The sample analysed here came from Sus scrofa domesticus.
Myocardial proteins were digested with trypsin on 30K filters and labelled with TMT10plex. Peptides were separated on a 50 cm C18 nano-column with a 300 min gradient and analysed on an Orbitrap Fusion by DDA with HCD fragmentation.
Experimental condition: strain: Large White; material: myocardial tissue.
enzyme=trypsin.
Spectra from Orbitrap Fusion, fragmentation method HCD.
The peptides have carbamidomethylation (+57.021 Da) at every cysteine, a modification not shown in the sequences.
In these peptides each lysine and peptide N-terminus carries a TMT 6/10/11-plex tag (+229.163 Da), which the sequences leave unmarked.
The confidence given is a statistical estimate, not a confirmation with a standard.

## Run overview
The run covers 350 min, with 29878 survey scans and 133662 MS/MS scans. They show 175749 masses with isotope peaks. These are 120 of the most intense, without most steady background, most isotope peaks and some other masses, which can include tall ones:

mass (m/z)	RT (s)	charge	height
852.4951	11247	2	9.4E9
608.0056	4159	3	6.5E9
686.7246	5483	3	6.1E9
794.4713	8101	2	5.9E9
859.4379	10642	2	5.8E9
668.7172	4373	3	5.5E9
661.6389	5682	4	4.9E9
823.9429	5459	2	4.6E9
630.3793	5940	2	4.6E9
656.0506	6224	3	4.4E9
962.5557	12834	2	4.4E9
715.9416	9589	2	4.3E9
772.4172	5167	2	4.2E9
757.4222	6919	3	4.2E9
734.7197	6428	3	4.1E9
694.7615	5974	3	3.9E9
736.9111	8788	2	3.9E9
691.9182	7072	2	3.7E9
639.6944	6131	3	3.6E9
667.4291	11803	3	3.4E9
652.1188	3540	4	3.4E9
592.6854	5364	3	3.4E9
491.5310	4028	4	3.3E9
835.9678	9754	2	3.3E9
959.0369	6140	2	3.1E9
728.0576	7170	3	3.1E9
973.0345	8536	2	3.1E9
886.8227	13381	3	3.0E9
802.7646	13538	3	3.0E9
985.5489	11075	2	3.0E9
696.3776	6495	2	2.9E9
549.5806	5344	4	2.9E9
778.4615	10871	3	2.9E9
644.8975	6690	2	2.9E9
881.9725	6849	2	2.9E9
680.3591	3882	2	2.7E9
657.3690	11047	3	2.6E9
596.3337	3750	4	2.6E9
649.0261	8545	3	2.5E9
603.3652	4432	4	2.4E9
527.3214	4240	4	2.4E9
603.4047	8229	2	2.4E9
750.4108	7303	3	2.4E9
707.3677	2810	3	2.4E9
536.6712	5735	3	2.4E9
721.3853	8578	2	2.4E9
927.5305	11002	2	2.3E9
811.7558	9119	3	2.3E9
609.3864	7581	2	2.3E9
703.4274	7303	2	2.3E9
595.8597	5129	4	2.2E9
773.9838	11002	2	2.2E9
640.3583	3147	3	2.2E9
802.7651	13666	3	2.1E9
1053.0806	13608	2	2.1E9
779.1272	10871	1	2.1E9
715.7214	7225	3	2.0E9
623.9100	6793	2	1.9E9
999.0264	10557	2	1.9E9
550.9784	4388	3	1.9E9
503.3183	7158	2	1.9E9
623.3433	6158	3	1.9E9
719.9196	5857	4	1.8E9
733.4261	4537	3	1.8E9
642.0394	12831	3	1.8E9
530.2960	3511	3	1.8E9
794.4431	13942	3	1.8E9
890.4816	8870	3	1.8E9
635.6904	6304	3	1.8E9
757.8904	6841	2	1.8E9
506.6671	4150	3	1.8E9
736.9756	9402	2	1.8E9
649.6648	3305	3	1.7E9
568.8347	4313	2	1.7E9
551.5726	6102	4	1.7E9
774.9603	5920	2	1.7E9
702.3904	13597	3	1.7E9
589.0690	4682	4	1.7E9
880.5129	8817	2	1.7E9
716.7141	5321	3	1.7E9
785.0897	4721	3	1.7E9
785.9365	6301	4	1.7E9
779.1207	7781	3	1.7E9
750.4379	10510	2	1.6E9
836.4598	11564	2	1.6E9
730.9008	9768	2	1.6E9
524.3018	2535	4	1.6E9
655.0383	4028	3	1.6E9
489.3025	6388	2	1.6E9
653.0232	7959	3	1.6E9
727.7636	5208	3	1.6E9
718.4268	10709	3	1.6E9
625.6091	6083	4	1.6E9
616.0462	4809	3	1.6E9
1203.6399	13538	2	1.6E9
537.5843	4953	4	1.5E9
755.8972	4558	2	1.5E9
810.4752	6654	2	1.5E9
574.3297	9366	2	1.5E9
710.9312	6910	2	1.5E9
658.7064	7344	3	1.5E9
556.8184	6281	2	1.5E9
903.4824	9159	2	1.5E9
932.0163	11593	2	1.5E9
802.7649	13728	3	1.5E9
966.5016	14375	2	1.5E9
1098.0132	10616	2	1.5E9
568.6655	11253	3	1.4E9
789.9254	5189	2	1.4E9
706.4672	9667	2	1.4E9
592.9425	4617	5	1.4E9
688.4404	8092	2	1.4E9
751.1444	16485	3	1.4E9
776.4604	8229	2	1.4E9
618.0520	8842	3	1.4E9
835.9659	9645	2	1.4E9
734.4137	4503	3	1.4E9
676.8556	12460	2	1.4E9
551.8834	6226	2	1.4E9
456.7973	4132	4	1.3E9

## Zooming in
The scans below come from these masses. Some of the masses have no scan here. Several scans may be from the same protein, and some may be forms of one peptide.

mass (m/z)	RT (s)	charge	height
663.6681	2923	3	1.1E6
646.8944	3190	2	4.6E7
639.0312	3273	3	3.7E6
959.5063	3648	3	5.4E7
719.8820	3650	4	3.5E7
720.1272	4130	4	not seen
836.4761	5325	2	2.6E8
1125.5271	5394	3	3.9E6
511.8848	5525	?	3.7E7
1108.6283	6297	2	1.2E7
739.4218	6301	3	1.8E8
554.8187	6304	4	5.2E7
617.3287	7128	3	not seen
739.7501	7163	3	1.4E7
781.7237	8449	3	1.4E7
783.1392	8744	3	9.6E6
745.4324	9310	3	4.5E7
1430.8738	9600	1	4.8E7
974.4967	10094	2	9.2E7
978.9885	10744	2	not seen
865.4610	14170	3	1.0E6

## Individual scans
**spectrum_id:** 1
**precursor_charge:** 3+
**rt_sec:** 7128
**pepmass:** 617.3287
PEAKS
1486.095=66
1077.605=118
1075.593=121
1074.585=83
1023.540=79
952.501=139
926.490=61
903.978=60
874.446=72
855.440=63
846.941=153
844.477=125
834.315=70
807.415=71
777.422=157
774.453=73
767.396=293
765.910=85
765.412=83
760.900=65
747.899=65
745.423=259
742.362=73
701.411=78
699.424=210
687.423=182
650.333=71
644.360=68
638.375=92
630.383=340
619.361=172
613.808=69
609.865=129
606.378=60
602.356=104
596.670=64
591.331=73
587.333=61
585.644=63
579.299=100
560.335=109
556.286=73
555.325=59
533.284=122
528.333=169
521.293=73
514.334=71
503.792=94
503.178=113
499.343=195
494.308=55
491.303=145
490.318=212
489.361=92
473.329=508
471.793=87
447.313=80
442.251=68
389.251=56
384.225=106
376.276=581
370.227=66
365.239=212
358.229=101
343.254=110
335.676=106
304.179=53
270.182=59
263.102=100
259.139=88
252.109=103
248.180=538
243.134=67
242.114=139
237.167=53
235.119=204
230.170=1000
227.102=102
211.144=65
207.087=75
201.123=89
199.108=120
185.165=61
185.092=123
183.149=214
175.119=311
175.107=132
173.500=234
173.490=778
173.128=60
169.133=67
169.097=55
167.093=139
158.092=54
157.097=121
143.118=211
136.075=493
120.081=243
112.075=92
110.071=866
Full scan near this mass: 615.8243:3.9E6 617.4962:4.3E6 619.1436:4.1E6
Fragment matches: none
Peptide call: no reliable match

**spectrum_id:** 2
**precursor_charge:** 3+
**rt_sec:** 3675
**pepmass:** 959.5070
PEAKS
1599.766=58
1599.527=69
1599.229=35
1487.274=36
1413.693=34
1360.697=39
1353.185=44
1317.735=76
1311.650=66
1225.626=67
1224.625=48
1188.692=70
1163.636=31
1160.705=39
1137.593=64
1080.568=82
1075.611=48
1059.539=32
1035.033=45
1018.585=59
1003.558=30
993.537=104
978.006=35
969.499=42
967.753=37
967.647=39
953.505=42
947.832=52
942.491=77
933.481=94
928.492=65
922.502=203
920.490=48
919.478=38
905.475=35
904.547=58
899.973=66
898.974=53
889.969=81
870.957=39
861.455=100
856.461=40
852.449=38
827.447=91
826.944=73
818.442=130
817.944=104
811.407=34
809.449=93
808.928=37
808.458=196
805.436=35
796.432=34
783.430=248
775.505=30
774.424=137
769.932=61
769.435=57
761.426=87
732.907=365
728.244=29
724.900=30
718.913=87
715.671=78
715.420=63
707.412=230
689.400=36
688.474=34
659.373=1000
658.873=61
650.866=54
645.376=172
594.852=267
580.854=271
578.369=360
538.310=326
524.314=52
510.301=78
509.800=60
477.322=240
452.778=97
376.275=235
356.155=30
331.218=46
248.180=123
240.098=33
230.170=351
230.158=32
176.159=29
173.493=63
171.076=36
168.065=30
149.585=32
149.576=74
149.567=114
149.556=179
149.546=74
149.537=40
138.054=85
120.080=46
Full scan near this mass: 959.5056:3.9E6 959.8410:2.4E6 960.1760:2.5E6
Fragment matches: {"376.275": "y1", "477.322": "y2", "578.369": "y3", "707.412": "y4", "808.458": "y5", "922.502": "y6", "993.537": "y7", "1080.568": "y8", "1137.593": "y9", "1224.625": "y10", "1311.650": "y11", "331.218": "b1", "688.474": "b2", "775.505": "b3", "904.547": "b4", "452.778": "b4^2", "1018.585": "b5", "509.800": "b5^2", "1075.611": "b6", "538.310": "b6^2", "1188.692": "b7", "594.852": "b7^2", "1317.735": "b8", "659.373": "b8^2", "732.907": "b9^2", "783.430": "b10^2", "826.944": "b11^2", "898.974": "b13^2", "942.491": "b14^2", "978.006": "b15^2", "1035.033": "b16^2", "230.158": "y2-H2O^2", "689.400": "y4-H2O", "905.475": "y6-NH3", "650.866": "b8-NH3^2", "774.424": "b10-H2O^2", "817.944": "b11-H2O^2", "861.455": "b12-H2O^2", "889.969": "b13-H2O^2", "933.481": "b14-H2O^2", "969.499": "b15-NH3^2", "1160.705": "a7", "953.505": "precursor-H2O^3", "120.080": "Imm-F", "230.170": "whole tag", "818.442": "b11-H2O^2 13C", "827.447": "b11^2 13C", "1225.626": "y10 13C"}
Peptide call: TKSENGLEFTSSGSANTETTK (prob. 0.99)

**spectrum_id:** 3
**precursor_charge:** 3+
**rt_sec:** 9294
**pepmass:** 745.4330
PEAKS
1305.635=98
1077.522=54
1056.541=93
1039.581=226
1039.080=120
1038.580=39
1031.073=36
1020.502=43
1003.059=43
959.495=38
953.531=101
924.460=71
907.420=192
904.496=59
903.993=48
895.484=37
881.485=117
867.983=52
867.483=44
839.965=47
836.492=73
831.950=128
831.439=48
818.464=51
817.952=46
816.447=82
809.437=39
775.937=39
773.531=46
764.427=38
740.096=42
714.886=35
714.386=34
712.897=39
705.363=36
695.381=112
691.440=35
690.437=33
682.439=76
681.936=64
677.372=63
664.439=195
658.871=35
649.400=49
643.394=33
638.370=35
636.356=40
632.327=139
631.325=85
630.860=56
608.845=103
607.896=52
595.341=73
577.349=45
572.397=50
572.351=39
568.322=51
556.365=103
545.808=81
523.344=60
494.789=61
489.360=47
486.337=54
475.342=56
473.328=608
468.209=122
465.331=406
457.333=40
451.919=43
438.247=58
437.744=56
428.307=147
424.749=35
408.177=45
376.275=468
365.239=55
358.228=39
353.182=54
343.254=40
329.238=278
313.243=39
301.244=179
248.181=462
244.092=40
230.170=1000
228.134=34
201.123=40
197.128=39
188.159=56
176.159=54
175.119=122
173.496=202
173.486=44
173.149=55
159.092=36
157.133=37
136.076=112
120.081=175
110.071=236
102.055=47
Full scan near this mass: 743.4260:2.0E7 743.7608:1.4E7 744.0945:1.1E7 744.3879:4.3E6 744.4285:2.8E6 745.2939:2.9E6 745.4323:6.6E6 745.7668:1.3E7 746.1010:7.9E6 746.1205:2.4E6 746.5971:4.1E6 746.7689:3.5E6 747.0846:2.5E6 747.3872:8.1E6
Fragment matches: none
Peptide call: not identified

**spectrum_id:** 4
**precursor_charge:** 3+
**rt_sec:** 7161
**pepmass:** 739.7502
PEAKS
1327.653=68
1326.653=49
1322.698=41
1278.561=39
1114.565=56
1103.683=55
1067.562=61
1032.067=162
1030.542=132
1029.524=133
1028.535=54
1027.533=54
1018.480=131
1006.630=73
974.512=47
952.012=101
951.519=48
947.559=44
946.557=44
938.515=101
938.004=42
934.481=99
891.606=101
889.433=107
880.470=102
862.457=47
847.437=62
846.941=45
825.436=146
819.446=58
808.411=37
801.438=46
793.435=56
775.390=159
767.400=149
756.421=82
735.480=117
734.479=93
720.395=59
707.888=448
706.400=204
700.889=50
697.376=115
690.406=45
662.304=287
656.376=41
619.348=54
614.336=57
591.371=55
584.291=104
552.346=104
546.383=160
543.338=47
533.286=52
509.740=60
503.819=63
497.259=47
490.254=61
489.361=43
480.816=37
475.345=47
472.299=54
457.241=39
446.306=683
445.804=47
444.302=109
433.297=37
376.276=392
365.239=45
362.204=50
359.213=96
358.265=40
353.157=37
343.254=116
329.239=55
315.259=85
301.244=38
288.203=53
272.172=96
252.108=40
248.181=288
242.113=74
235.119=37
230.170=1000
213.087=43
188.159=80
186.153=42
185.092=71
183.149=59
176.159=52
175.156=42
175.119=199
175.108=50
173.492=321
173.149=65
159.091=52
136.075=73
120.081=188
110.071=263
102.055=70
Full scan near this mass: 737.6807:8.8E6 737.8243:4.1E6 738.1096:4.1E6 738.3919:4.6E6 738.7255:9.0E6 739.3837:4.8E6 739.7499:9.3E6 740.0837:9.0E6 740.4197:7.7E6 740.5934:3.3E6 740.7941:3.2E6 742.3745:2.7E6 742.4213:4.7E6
Fragment matches: {"376.276": "y1", "891.606": "y4", "446.306": "y4^2", "1006.630": "y5", "503.819": "y5^2", "1103.683": "y6", "552.346": "y6^2", "938.004": "y13^2", "343.254": "b1", "444.302": "b2", "591.371": "b3", "706.400": "b4", "793.435": "b5", "880.470": "b6", "1027.533": "b7", "1114.565": "b8", "1326.653": "b10", "358.265": "y1-H2O", "543.338": "y6-H2O^2", "862.457": "b6-H2O", "315.259": "a1", "120.081": "Imm-F", "230.170": "whole tag", "1028.535": "b7 13C", "1327.653": "b10 13C"}
Peptide call: LTFDSSFSPN(deam)TGKK (prob. 0.99)

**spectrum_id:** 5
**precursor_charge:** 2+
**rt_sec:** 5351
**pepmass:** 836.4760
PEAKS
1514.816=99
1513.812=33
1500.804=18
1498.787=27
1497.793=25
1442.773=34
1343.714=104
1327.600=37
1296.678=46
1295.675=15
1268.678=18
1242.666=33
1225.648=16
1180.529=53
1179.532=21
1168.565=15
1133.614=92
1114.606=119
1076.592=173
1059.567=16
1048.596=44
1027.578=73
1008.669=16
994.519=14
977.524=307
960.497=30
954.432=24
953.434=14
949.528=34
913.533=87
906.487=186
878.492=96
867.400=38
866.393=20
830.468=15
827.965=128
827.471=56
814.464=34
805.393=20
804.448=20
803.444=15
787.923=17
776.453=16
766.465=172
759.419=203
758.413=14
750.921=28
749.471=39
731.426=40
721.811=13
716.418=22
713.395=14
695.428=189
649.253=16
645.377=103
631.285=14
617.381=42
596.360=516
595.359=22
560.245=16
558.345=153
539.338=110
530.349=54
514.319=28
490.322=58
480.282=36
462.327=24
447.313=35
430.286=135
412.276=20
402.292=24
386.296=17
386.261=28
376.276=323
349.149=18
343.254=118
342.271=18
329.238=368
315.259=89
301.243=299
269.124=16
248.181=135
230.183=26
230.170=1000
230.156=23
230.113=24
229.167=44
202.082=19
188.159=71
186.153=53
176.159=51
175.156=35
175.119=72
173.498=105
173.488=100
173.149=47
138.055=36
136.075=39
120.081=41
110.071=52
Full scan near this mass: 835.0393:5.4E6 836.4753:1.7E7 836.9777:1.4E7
Fragment matches: {"376.276": "y1", "539.338": "y2", "596.360": "y3", "695.428": "y4", "766.465": "y5", "913.533": "y6", "1027.578": "y7", "1114.606": "y8", "1242.666": "y9", "1343.714": "y10", "329.238": "b1", "430.286": "b2", "558.345": "b3", "645.377": "b4", "759.419": "b5", "906.487": "b6", "977.524": "b7", "1076.592": "b8", "1133.614": "b9", "1296.678": "b10", "1225.648": "y9-NH3", "412.276": "b2-H2O", "960.497": "b7-NH3", "1059.567": "b8-NH3", "301.243": "a1", "402.292": "a2", "530.349": "a3", "617.381": "a4", "731.426": "a5", "878.492": "a6", "949.528": "a7", "1048.596": "a8", "1268.678": "a10", "827.471": "precursor-H2O^2", "827.965": "precursor-NH3^2", "202.082": "internal-SN", "230.113": "internal-TQ", "349.149": "internal-SNF", "120.081": "Imm-F", "136.075": "Imm-Y", "230.170": "whole tag"}
Peptide call: VTQSNFAVGYK (prob. 0.99)

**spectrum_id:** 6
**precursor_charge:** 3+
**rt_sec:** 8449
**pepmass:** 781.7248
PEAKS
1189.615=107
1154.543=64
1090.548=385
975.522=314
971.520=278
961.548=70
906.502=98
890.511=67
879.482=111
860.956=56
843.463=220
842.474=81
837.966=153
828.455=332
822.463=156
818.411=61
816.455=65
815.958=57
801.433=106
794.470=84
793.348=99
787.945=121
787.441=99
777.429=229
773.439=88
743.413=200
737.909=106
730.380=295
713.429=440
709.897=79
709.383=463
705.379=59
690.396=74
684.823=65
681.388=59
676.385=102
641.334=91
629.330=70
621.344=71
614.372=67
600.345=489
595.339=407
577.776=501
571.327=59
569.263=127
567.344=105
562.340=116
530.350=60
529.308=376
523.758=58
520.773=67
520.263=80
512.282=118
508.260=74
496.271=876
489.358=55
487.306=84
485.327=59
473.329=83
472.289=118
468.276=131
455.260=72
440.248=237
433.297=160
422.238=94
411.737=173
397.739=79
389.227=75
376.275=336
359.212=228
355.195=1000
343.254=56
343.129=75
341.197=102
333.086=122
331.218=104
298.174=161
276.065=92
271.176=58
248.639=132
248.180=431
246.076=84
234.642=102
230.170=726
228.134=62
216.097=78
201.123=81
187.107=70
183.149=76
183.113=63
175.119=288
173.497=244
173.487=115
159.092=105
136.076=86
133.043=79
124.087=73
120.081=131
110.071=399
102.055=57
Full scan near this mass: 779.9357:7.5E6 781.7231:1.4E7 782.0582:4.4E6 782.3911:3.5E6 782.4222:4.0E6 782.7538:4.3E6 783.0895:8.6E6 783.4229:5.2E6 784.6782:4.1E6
Fragment matches: {"175.119": "y1", "472.289": "y4", "529.308": "y5", "600.345": "y6", "713.429": "y7", "828.455": "y8", "975.522": "y9", "1090.548": "y10", "1189.615": "y11", "359.212": "b1", "496.271": "b2", "248.639": "b2^2", "595.339": "b3", "298.174": "b3^2", "709.383": "b4", "355.195": "b4^2", "822.463": "b5", "411.737": "b5^2", "879.482": "b6", "440.248": "b6^2", "520.263": "b7^2", "1154.543": "b8", "577.776": "b8^2", "684.823": "b10^2", "271.176": "y2-NH3", "455.260": "y4-NH3", "228.134": "y4-NH3^2", "512.282": "y5-NH3", "569.263": "b8-NH3^2", "331.218": "a1", "468.276": "a2", "567.344": "a3", "681.388": "a4", "794.470": "a5", "183.113": "internal-SI-H2O", "201.123": "internal-SI", "276.065": "internal-CD", "333.086": "internal-GCD", "102.055": "Imm-E", "110.071": "Imm-H", "120.081": "Imm-F", "133.043": "Imm-C(cam)", "230.170": "whole tag"}
Peptide call: EHVNLGCDVDFDIAGPSIR (prob. 0.99)

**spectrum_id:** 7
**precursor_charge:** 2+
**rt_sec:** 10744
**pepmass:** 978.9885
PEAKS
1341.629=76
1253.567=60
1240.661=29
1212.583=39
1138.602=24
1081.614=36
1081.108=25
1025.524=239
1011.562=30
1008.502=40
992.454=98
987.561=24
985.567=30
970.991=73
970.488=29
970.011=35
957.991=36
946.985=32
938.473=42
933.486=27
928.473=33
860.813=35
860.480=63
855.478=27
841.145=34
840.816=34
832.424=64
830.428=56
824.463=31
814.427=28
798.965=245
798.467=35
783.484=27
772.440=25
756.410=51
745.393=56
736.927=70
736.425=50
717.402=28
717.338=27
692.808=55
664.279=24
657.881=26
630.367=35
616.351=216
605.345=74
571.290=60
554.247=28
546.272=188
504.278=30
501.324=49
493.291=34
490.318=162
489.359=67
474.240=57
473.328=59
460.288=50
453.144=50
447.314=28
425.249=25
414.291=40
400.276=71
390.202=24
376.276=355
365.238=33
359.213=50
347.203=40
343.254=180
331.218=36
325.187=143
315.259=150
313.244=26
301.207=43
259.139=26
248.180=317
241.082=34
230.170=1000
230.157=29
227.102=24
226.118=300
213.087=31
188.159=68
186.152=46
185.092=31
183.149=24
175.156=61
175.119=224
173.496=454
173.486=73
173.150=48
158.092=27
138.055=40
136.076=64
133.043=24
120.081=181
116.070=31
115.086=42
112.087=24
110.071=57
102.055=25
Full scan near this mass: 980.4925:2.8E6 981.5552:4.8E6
Fragment matches: {"175.119": "y1", "347.203": "y3", "460.288": "y4", "1212.583": "y10", "1341.629": "y11", "343.254": "b1", "400.276": "b2", "501.324": "b3", "616.351": "b4", "745.393": "b5", "832.424": "b6", "992.454": "b7", "1253.567": "b9", "158.092": "y1-NH3", "259.139": "y2-NH3", "315.259": "a1", "473.328": "a3", "717.402": "a5", "102.055": "Imm-E", "112.087": "Imm-R-NH3", "120.081": "Imm-F", "133.043": "Imm-C(cam)", "230.170": "whole tag"}
Peptide call: LGTDESCFNMILATR (prob. 0.99)

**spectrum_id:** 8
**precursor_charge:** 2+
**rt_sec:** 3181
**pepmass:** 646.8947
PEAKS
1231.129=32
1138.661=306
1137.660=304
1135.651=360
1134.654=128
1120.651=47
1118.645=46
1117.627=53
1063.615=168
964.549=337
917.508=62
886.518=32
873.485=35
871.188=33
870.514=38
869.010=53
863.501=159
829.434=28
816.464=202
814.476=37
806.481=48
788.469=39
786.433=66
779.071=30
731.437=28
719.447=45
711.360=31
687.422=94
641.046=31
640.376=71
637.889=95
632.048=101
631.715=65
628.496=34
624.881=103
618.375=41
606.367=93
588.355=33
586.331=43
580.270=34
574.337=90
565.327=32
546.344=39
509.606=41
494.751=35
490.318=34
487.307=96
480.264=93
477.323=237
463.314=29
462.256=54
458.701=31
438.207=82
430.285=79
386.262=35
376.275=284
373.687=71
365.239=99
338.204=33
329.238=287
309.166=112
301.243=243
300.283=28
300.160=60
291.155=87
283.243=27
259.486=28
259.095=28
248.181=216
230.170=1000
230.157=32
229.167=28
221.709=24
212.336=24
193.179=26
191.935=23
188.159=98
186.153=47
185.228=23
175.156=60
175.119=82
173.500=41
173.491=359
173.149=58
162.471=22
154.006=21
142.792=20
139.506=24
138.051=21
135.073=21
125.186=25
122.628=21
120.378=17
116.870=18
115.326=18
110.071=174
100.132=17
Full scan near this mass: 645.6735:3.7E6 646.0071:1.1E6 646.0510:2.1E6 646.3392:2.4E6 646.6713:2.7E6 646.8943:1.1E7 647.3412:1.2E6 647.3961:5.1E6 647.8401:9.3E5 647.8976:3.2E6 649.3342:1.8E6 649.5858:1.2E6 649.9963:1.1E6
Fragment matches: {"376.275": "y1", "477.323": "y2", "606.367": "y3", "719.447": "y4", "806.481": "y5", "863.501": "y6", "964.549": "y7", "329.238": "b1", "430.285": "b2", "487.307": "b3", "574.337": "b4", "687.422": "b5", "816.464": "b6", "917.508": "b7", "588.355": "y3-H2O", "788.469": "y5-H2O", "301.243": "a1", "546.344": "a4", "637.889": "precursor-H2O^2", "230.170": "whole tag"}
Peptide call: VTGSLETK (prob. 0.99)

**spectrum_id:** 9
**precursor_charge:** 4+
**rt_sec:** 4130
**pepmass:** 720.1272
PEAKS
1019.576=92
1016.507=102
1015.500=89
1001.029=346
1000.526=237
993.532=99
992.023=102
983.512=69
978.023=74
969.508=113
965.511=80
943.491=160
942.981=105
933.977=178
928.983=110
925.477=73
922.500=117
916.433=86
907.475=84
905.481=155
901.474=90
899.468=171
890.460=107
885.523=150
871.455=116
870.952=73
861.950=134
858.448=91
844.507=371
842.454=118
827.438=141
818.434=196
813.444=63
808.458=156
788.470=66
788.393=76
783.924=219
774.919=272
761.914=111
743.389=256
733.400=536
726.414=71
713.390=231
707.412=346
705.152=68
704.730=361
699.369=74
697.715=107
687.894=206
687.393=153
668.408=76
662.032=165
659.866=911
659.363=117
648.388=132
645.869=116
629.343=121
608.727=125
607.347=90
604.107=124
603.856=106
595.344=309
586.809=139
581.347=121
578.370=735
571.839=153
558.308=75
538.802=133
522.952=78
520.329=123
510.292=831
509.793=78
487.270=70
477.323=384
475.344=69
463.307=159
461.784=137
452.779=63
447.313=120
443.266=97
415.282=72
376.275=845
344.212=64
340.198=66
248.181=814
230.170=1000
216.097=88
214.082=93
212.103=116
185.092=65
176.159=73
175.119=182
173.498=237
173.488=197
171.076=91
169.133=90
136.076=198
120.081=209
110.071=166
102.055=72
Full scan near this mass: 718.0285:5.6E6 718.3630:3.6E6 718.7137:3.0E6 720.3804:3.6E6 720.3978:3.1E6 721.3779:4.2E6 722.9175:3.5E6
Against scan 2, this peptide measures about 0.98 Da heavier. Recurring here: that scan's b4^2, y1, y2, y3, y4, y5, y6 and y7. Shifted by that mass, divided by the ion's charge: scan 2's b5 to 1019.576, b5^2 to 510.292, b6^2 to 538.802, b7^2 to 595.344, b8^2 to 659.866.
Fragment matches: {"376.275": "y1", "477.323": "y2", "578.370": "y3", "707.412": "y4", "808.458": "y5", "922.500": "y6", "993.532": "y7", "452.779": "b4^2", "1019.576": "b5", "510.292": "b5^2", "538.802": "b6^2", "595.344": "b7^2", "659.866": "b8^2", "733.400": "b9^2", "783.924": "b10^2", "827.438": "b11^2", "870.952": "b12^2", "899.468": "b13^2", "942.981": "b14^2", "905.481": "y6-NH3", "774.919": "b10-H2O^2", "818.434": "b11-H2O^2", "861.950": "b12-H2O^2", "890.460": "b13-H2O^2", "933.977": "b14-H2O^2", "216.097": "internal-NT", "102.055": "Imm-E", "120.081": "Imm-F", "230.170": "whole tag", "871.455": "b12^2 13C", "943.491": "b14^2 13C"}
Peptide call: TKSEN(deam)GLEFTSSGSANTETTK (prob. 0.98)

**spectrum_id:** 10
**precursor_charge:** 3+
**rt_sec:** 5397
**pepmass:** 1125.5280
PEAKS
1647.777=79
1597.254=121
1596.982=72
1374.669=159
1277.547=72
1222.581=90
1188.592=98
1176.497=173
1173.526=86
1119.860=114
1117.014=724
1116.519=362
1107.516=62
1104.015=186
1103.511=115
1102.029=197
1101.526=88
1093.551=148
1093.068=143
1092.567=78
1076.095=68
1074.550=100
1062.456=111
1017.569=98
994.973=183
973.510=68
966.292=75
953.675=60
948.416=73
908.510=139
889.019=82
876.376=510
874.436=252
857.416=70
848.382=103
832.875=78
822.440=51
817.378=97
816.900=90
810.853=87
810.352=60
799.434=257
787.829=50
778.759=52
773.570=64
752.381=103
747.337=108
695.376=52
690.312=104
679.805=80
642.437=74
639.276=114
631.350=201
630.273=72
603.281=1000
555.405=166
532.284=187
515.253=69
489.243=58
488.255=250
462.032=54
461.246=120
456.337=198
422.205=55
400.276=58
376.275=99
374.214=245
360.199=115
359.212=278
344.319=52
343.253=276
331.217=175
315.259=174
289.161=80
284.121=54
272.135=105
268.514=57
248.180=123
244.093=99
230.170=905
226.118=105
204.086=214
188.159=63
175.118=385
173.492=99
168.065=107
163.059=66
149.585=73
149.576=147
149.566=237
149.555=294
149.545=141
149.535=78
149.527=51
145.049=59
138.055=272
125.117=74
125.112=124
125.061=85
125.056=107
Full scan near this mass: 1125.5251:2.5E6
Fragment matches: {"175.118": "y1", "374.214": "y3", "489.243": "y4", "817.378": "y7", "948.416": "y8", "1173.526": "y10", "343.253": "b1", "456.337": "b2", "555.405": "b3", "642.437": "b4", "752.381": "b11^2", "816.900": "b12^2", "994.973": "b15^2", "1101.526": "b17^2", "315.259": "a1", "1119.860": "precursor-NH3^3", "230.170": "whole tag", "1102.029": "b17^2 13C"}
Peptide call: LLVSMCQGNRDENQNVNPQMAQEDAQR (prob. 0.99)

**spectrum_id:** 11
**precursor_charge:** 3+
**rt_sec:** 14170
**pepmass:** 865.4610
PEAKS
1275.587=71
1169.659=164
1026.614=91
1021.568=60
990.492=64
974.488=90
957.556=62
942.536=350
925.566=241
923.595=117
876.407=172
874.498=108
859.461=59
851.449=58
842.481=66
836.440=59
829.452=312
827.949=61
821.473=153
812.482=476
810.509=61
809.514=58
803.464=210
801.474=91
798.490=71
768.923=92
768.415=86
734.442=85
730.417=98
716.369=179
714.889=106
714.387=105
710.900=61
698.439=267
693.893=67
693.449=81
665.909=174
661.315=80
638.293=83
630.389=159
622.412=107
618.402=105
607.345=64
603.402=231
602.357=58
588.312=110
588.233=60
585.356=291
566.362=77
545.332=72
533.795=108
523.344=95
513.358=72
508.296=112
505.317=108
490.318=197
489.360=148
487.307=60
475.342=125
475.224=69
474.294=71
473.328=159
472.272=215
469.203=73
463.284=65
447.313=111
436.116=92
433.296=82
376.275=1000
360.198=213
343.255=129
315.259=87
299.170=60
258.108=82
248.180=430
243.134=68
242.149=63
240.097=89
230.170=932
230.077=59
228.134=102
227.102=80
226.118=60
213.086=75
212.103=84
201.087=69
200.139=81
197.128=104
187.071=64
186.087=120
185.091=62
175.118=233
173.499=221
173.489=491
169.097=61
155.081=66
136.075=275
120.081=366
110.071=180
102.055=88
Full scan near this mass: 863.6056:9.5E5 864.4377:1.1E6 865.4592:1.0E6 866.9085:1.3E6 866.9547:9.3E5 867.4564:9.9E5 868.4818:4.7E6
Fragment matches: {"376.275": "y1", "490.318": "y2", "603.402": "y3", "734.442": "y4", "821.473": "y5", "661.315": "b4", "876.407": "b6", "1275.587": "b10", "803.464": "y5-H2O", "859.461": "precursor-NH3^3", "230.170": "whole tag"}
Peptide call: DQGMTNINDGLLTGISMLNK selected as M+1 (prob. 0.90)

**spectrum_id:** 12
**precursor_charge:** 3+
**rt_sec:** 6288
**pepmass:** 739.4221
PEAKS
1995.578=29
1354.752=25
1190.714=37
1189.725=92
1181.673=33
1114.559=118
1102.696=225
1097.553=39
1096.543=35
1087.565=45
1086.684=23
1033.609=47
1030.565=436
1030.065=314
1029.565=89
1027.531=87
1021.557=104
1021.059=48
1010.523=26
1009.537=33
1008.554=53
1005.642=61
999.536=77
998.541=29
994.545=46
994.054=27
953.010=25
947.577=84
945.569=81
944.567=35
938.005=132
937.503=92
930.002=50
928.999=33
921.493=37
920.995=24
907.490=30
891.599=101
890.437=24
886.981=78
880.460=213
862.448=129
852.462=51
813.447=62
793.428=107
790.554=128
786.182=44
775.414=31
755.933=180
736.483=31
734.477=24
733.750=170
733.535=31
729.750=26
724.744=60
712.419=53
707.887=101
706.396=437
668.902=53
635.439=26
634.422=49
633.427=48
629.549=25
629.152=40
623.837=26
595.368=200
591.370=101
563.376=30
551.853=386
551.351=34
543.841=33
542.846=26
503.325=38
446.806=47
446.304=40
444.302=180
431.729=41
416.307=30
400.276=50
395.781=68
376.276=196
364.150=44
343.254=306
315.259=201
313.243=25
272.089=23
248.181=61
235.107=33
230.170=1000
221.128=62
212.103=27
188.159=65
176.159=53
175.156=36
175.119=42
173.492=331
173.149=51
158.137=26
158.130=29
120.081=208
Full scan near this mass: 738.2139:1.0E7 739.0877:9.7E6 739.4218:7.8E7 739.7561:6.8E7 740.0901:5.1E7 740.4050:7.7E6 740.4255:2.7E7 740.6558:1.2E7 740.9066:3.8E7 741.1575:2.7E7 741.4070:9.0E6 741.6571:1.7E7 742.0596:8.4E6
Compared with scan 4, the neutral mass is about 0.98 Da lighter. Shared peaks include scan 4's b4, b5, b6, b7, b8, y1, y4 and y4^2. Moved by the same mass, divided by the ion's charge: scan 4's y5 to 1005.642, y5^2 to 503.325, y6 to 1102.696, y6^2 to 551.853, y13^2 to 937.503.
Fragment matches: {"376.276": "y1", "733.535": "y2", "790.554": "y3", "395.781": "y3^2", "891.599": "y4", "446.304": "y4^2", "1005.642": "y5", "503.325": "y5^2", "1102.696": "y6", "551.853": "y6^2", "1189.725": "y7", "595.368": "y7^2", "668.902": "y8^2", "712.419": "y9^2", "755.933": "y10^2", "813.447": "y11^2", "886.981": "y12^2", "937.503": "y13^2", "343.254": "b1", "444.302": "b2", "591.370": "b3", "706.396": "b4", "793.428": "b5", "880.460": "b6", "1027.531": "b7", "1114.559": "b8", "920.995": "b13^2", "542.846": "y6-H2O^2", "928.999": "y13-NH3^2", "775.414": "b5-H2O", "862.448": "b6-H2O", "1096.543": "b8-H2O", "315.259": "a1", "416.307": "a2", "563.376": "a3", "852.462": "a6", "999.536": "a7", "733.750": "precursor-NH3^3", "212.103": "internal-PN", "235.107": "internal-SF", "364.150": "internal-TFD", "120.081": "Imm-F", "230.170": "whole tag", "921.493": "b13^2 13C", "938.005": "y13^2 13C", "1097.553": "b8-H2O 13C"}
Peptide call: LTFDSSFSPNTGKK (prob. 0.99)

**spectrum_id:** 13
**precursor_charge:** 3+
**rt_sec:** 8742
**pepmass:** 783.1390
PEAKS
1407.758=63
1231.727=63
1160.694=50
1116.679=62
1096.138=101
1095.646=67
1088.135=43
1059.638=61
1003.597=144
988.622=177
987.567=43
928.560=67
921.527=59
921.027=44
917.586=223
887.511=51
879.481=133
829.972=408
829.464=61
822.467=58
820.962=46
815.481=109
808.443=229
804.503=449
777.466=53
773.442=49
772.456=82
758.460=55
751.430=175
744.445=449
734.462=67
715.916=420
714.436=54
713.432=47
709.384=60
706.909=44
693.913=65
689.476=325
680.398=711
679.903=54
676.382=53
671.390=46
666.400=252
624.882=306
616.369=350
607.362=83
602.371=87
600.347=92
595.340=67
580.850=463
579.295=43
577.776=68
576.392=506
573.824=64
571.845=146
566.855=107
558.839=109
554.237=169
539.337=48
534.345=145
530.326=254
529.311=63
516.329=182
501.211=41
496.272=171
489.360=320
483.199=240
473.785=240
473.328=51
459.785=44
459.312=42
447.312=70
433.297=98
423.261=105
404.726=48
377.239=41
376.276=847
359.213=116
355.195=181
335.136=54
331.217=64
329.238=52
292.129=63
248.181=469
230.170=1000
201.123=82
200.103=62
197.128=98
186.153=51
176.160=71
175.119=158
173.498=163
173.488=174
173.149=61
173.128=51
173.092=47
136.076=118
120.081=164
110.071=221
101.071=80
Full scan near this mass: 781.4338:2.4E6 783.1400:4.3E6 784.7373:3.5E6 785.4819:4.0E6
Fragment matches: {"376.276": "y1", "489.360": "y2", "576.392": "y3", "689.476": "y4", "804.503": "y5", "917.586": "y6", "988.622": "y7", "1116.679": "y8", "558.839": "y8^2", "359.213": "b1", "423.261": "b3^2", "473.785": "b4^2", "1059.638": "b5", "530.326": "b5^2", "1160.694": "b6", "580.850": "b6^2", "1231.727": "b7", "616.369": "b7^2", "680.398": "b8^2", "715.916": "b9^2", "772.456": "b10^2", "829.972": "b11^2", "571.845": "b6-H2O^2", "607.362": "b7-H2O^2", "671.390": "b8-H2O^2", "706.909": "b9-H2O^2", "820.962": "b11-H2O^2", "921.027": "b13-H2O^2", "331.217": "a1", "777.466": "precursor-NH3^3", "173.092": "internal-TA", "173.128": "internal-LS-CO", "200.103": "internal-AQ", "201.123": "internal-LS", "101.071": "Imm-Q", "230.170": "whole tag", "921.527": "b13-H2O^2 13C"}
Peptide call: EKETLTAQALDLSLK (prob. 0.99)
Further peaks fit a co-eluting peptide: EHVNLGCDVDFDIAGPSIR [z=3] - y1 175.119, b2 496.272, y5 529.311, b3 595.340, y6 600.347, b4 709.384, y7 713.432, b5 822.467

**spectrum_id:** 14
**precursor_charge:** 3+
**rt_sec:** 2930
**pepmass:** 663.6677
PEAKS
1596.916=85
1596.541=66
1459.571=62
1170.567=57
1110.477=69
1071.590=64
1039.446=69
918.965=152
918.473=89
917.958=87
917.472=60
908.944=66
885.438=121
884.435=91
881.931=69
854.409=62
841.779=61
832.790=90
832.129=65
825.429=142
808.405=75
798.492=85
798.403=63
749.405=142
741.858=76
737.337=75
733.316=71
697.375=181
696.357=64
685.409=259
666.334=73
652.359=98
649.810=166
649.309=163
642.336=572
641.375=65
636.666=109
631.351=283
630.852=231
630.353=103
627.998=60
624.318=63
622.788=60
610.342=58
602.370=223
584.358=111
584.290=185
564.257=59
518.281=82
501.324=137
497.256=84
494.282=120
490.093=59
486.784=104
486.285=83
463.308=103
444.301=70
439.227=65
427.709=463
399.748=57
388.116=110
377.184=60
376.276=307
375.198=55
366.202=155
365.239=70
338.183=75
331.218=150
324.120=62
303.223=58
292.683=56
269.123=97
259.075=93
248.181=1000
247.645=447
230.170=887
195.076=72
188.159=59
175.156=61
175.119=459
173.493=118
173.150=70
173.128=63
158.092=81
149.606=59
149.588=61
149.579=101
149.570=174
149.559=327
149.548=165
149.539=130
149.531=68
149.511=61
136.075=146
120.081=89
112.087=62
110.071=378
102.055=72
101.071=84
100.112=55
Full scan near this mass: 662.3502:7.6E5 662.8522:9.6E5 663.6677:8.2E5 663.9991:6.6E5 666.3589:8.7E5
Fragment matches: {"175.119": "y1", "494.282": "y3", "247.645": "y3^2", "666.334": "y5", "377.184": "y6^2", "854.409": "y7", "427.709": "y7^2", "564.257": "y10^2", "331.218": "b1", "444.301": "b2", "501.324": "b3", "602.370": "b4", "749.405": "b5", "158.092": "y1-NH3", "649.309": "y5-NH3", "1039.446": "y9-NH3", "1110.477": "y10-NH3", "584.358": "b4-H2O", "685.409": "b5-CH4SO", "798.492": "b6-CH4SO", "1071.590": "b9-CH4SO", "303.223": "a1", "642.336": "precursor-CH4SO^3", "112.087": "Imm-R-NH3", "136.075": "Imm-Y", "230.170": "whole tag"}
Peptide call: TLGTM(ox)IASDTSGDYRR (prob. 0.98)

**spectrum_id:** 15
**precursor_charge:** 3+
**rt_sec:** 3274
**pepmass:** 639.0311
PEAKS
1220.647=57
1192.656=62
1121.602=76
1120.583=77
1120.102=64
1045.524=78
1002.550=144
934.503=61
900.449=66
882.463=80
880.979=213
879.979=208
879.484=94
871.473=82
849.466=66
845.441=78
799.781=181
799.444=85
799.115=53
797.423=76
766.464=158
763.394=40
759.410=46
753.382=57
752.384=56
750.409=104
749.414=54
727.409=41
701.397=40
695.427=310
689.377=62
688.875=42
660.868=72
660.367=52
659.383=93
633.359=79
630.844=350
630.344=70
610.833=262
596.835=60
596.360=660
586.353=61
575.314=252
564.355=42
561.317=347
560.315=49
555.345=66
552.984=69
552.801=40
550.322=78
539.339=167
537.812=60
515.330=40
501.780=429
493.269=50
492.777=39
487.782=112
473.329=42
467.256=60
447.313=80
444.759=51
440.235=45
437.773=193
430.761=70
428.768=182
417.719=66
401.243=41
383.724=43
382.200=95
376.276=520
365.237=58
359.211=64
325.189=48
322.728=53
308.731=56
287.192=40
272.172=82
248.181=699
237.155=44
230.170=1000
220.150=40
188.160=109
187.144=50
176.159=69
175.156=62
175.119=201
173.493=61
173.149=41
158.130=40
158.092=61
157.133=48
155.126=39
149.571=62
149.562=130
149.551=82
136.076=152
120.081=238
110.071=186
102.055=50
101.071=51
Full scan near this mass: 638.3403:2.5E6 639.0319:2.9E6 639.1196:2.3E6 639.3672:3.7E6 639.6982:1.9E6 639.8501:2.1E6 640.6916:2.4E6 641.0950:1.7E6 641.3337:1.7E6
Relative to scan 5, the neutral mass is about 243.13 Da heavier. The peaks in common include scan 5's y1, y2, y3, y4 and y5. Shifted by that mass: scan 5's b5 to 1002.550 (b7 here), b7 to 1220.647 (b9 here).
Fragment matches: {"376.276": "y1", "539.339": "y2", "596.360": "y3", "695.427": "y4", "766.464": "y5", "237.155": "b2^2", "401.243": "b5^2", "444.759": "b6^2", "1002.550": "b7", "501.780": "b7^2", "575.314": "b8^2", "1220.647": "b9", "610.833": "b9^2", "660.367": "b10^2", "688.875": "b11^2", "555.345": "b3-NH3", "492.777": "b7-H2O^2", "493.269": "b7-NH3^2", "1192.656": "a9", "633.359": "precursor-NH3^3", "101.071": "Imm-Q", "120.081": "Imm-F", "136.076": "Imm-Y", "230.170": "whole tag", "660.868": "b10^2 13C", "689.377": "b11^2 13C"}
Peptide call: SRVTQSNFAVGYK (prob. 0.99)

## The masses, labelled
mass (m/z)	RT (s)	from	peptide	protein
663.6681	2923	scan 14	TLGTM(ox)IASDTSGDYRR	ANXA7
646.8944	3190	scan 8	VTGSLETK	VDAC1
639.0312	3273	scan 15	SRVTQSNFAVGYK	VDAC1
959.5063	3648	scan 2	TKSENGLEFTSSGSANTETTK	VDAC1
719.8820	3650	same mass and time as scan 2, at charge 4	TKSENGLEFTSSGSANTETTK	VDAC1
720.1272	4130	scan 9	TKSEN(deam)GLEFTSSGSANTETTK	VDAC1
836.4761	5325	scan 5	VTQSNFAVGYK	VDAC1
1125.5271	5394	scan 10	LLVSMCQGNRDENQNVNPQMAQEDAQR	ANXA7
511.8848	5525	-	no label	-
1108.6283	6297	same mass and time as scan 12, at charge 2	LTFDSSFSPNTGKK	VDAC1
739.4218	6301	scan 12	LTFDSSFSPNTGKK	VDAC1
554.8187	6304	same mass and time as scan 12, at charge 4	LTFDSSFSPNTGKK	VDAC1
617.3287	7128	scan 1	no label	-
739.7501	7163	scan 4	LTFDSSFSPN(deam)TGKK	VDAC1
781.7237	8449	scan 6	EHVNLGCDVDFDIAGPSIR	VDAC1
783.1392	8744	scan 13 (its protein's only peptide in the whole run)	EKETLTAQALDLSLK	Inter-alpha-trypsin inhibitor heavy chain H3 (A0A480KGP4) (rests on one peptide)
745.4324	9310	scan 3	no label	-
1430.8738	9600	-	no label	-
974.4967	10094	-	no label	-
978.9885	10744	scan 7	LGTDESCFNMILATR	ANXA7
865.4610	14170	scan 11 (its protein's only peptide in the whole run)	DQGMTNINDGLLTGISMLNK selected as M+1	Inter-alpha-trypsin inhibitor heavy chain H3 (A0A480KGP4) (rests on one peptide)

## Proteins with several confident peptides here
- Scans 2, 4, 5, 6, 8, 9, 12 and 15: 6 peptides of Non-selective voltage-gated ion channel VDAC1 (VDAC1, Q9MZ16). These scans cover residues 33-61, 97-110, 121-139 and 162-174 of its 283 residues.
- Scans 7, 10 and 14: 3 peptides of Annexin (ANXA7, A0A8D1H0T0). These scans cover residues 400-426, 435-449 and 543-558 of its 566 residues.
- Scans 11 and 13: 2 peptides of Inter-alpha-trypsin inhibitor heavy chain H3 (A0A480KGP4). These scans cover residues 356-375 and 577-591 of its 849 residues.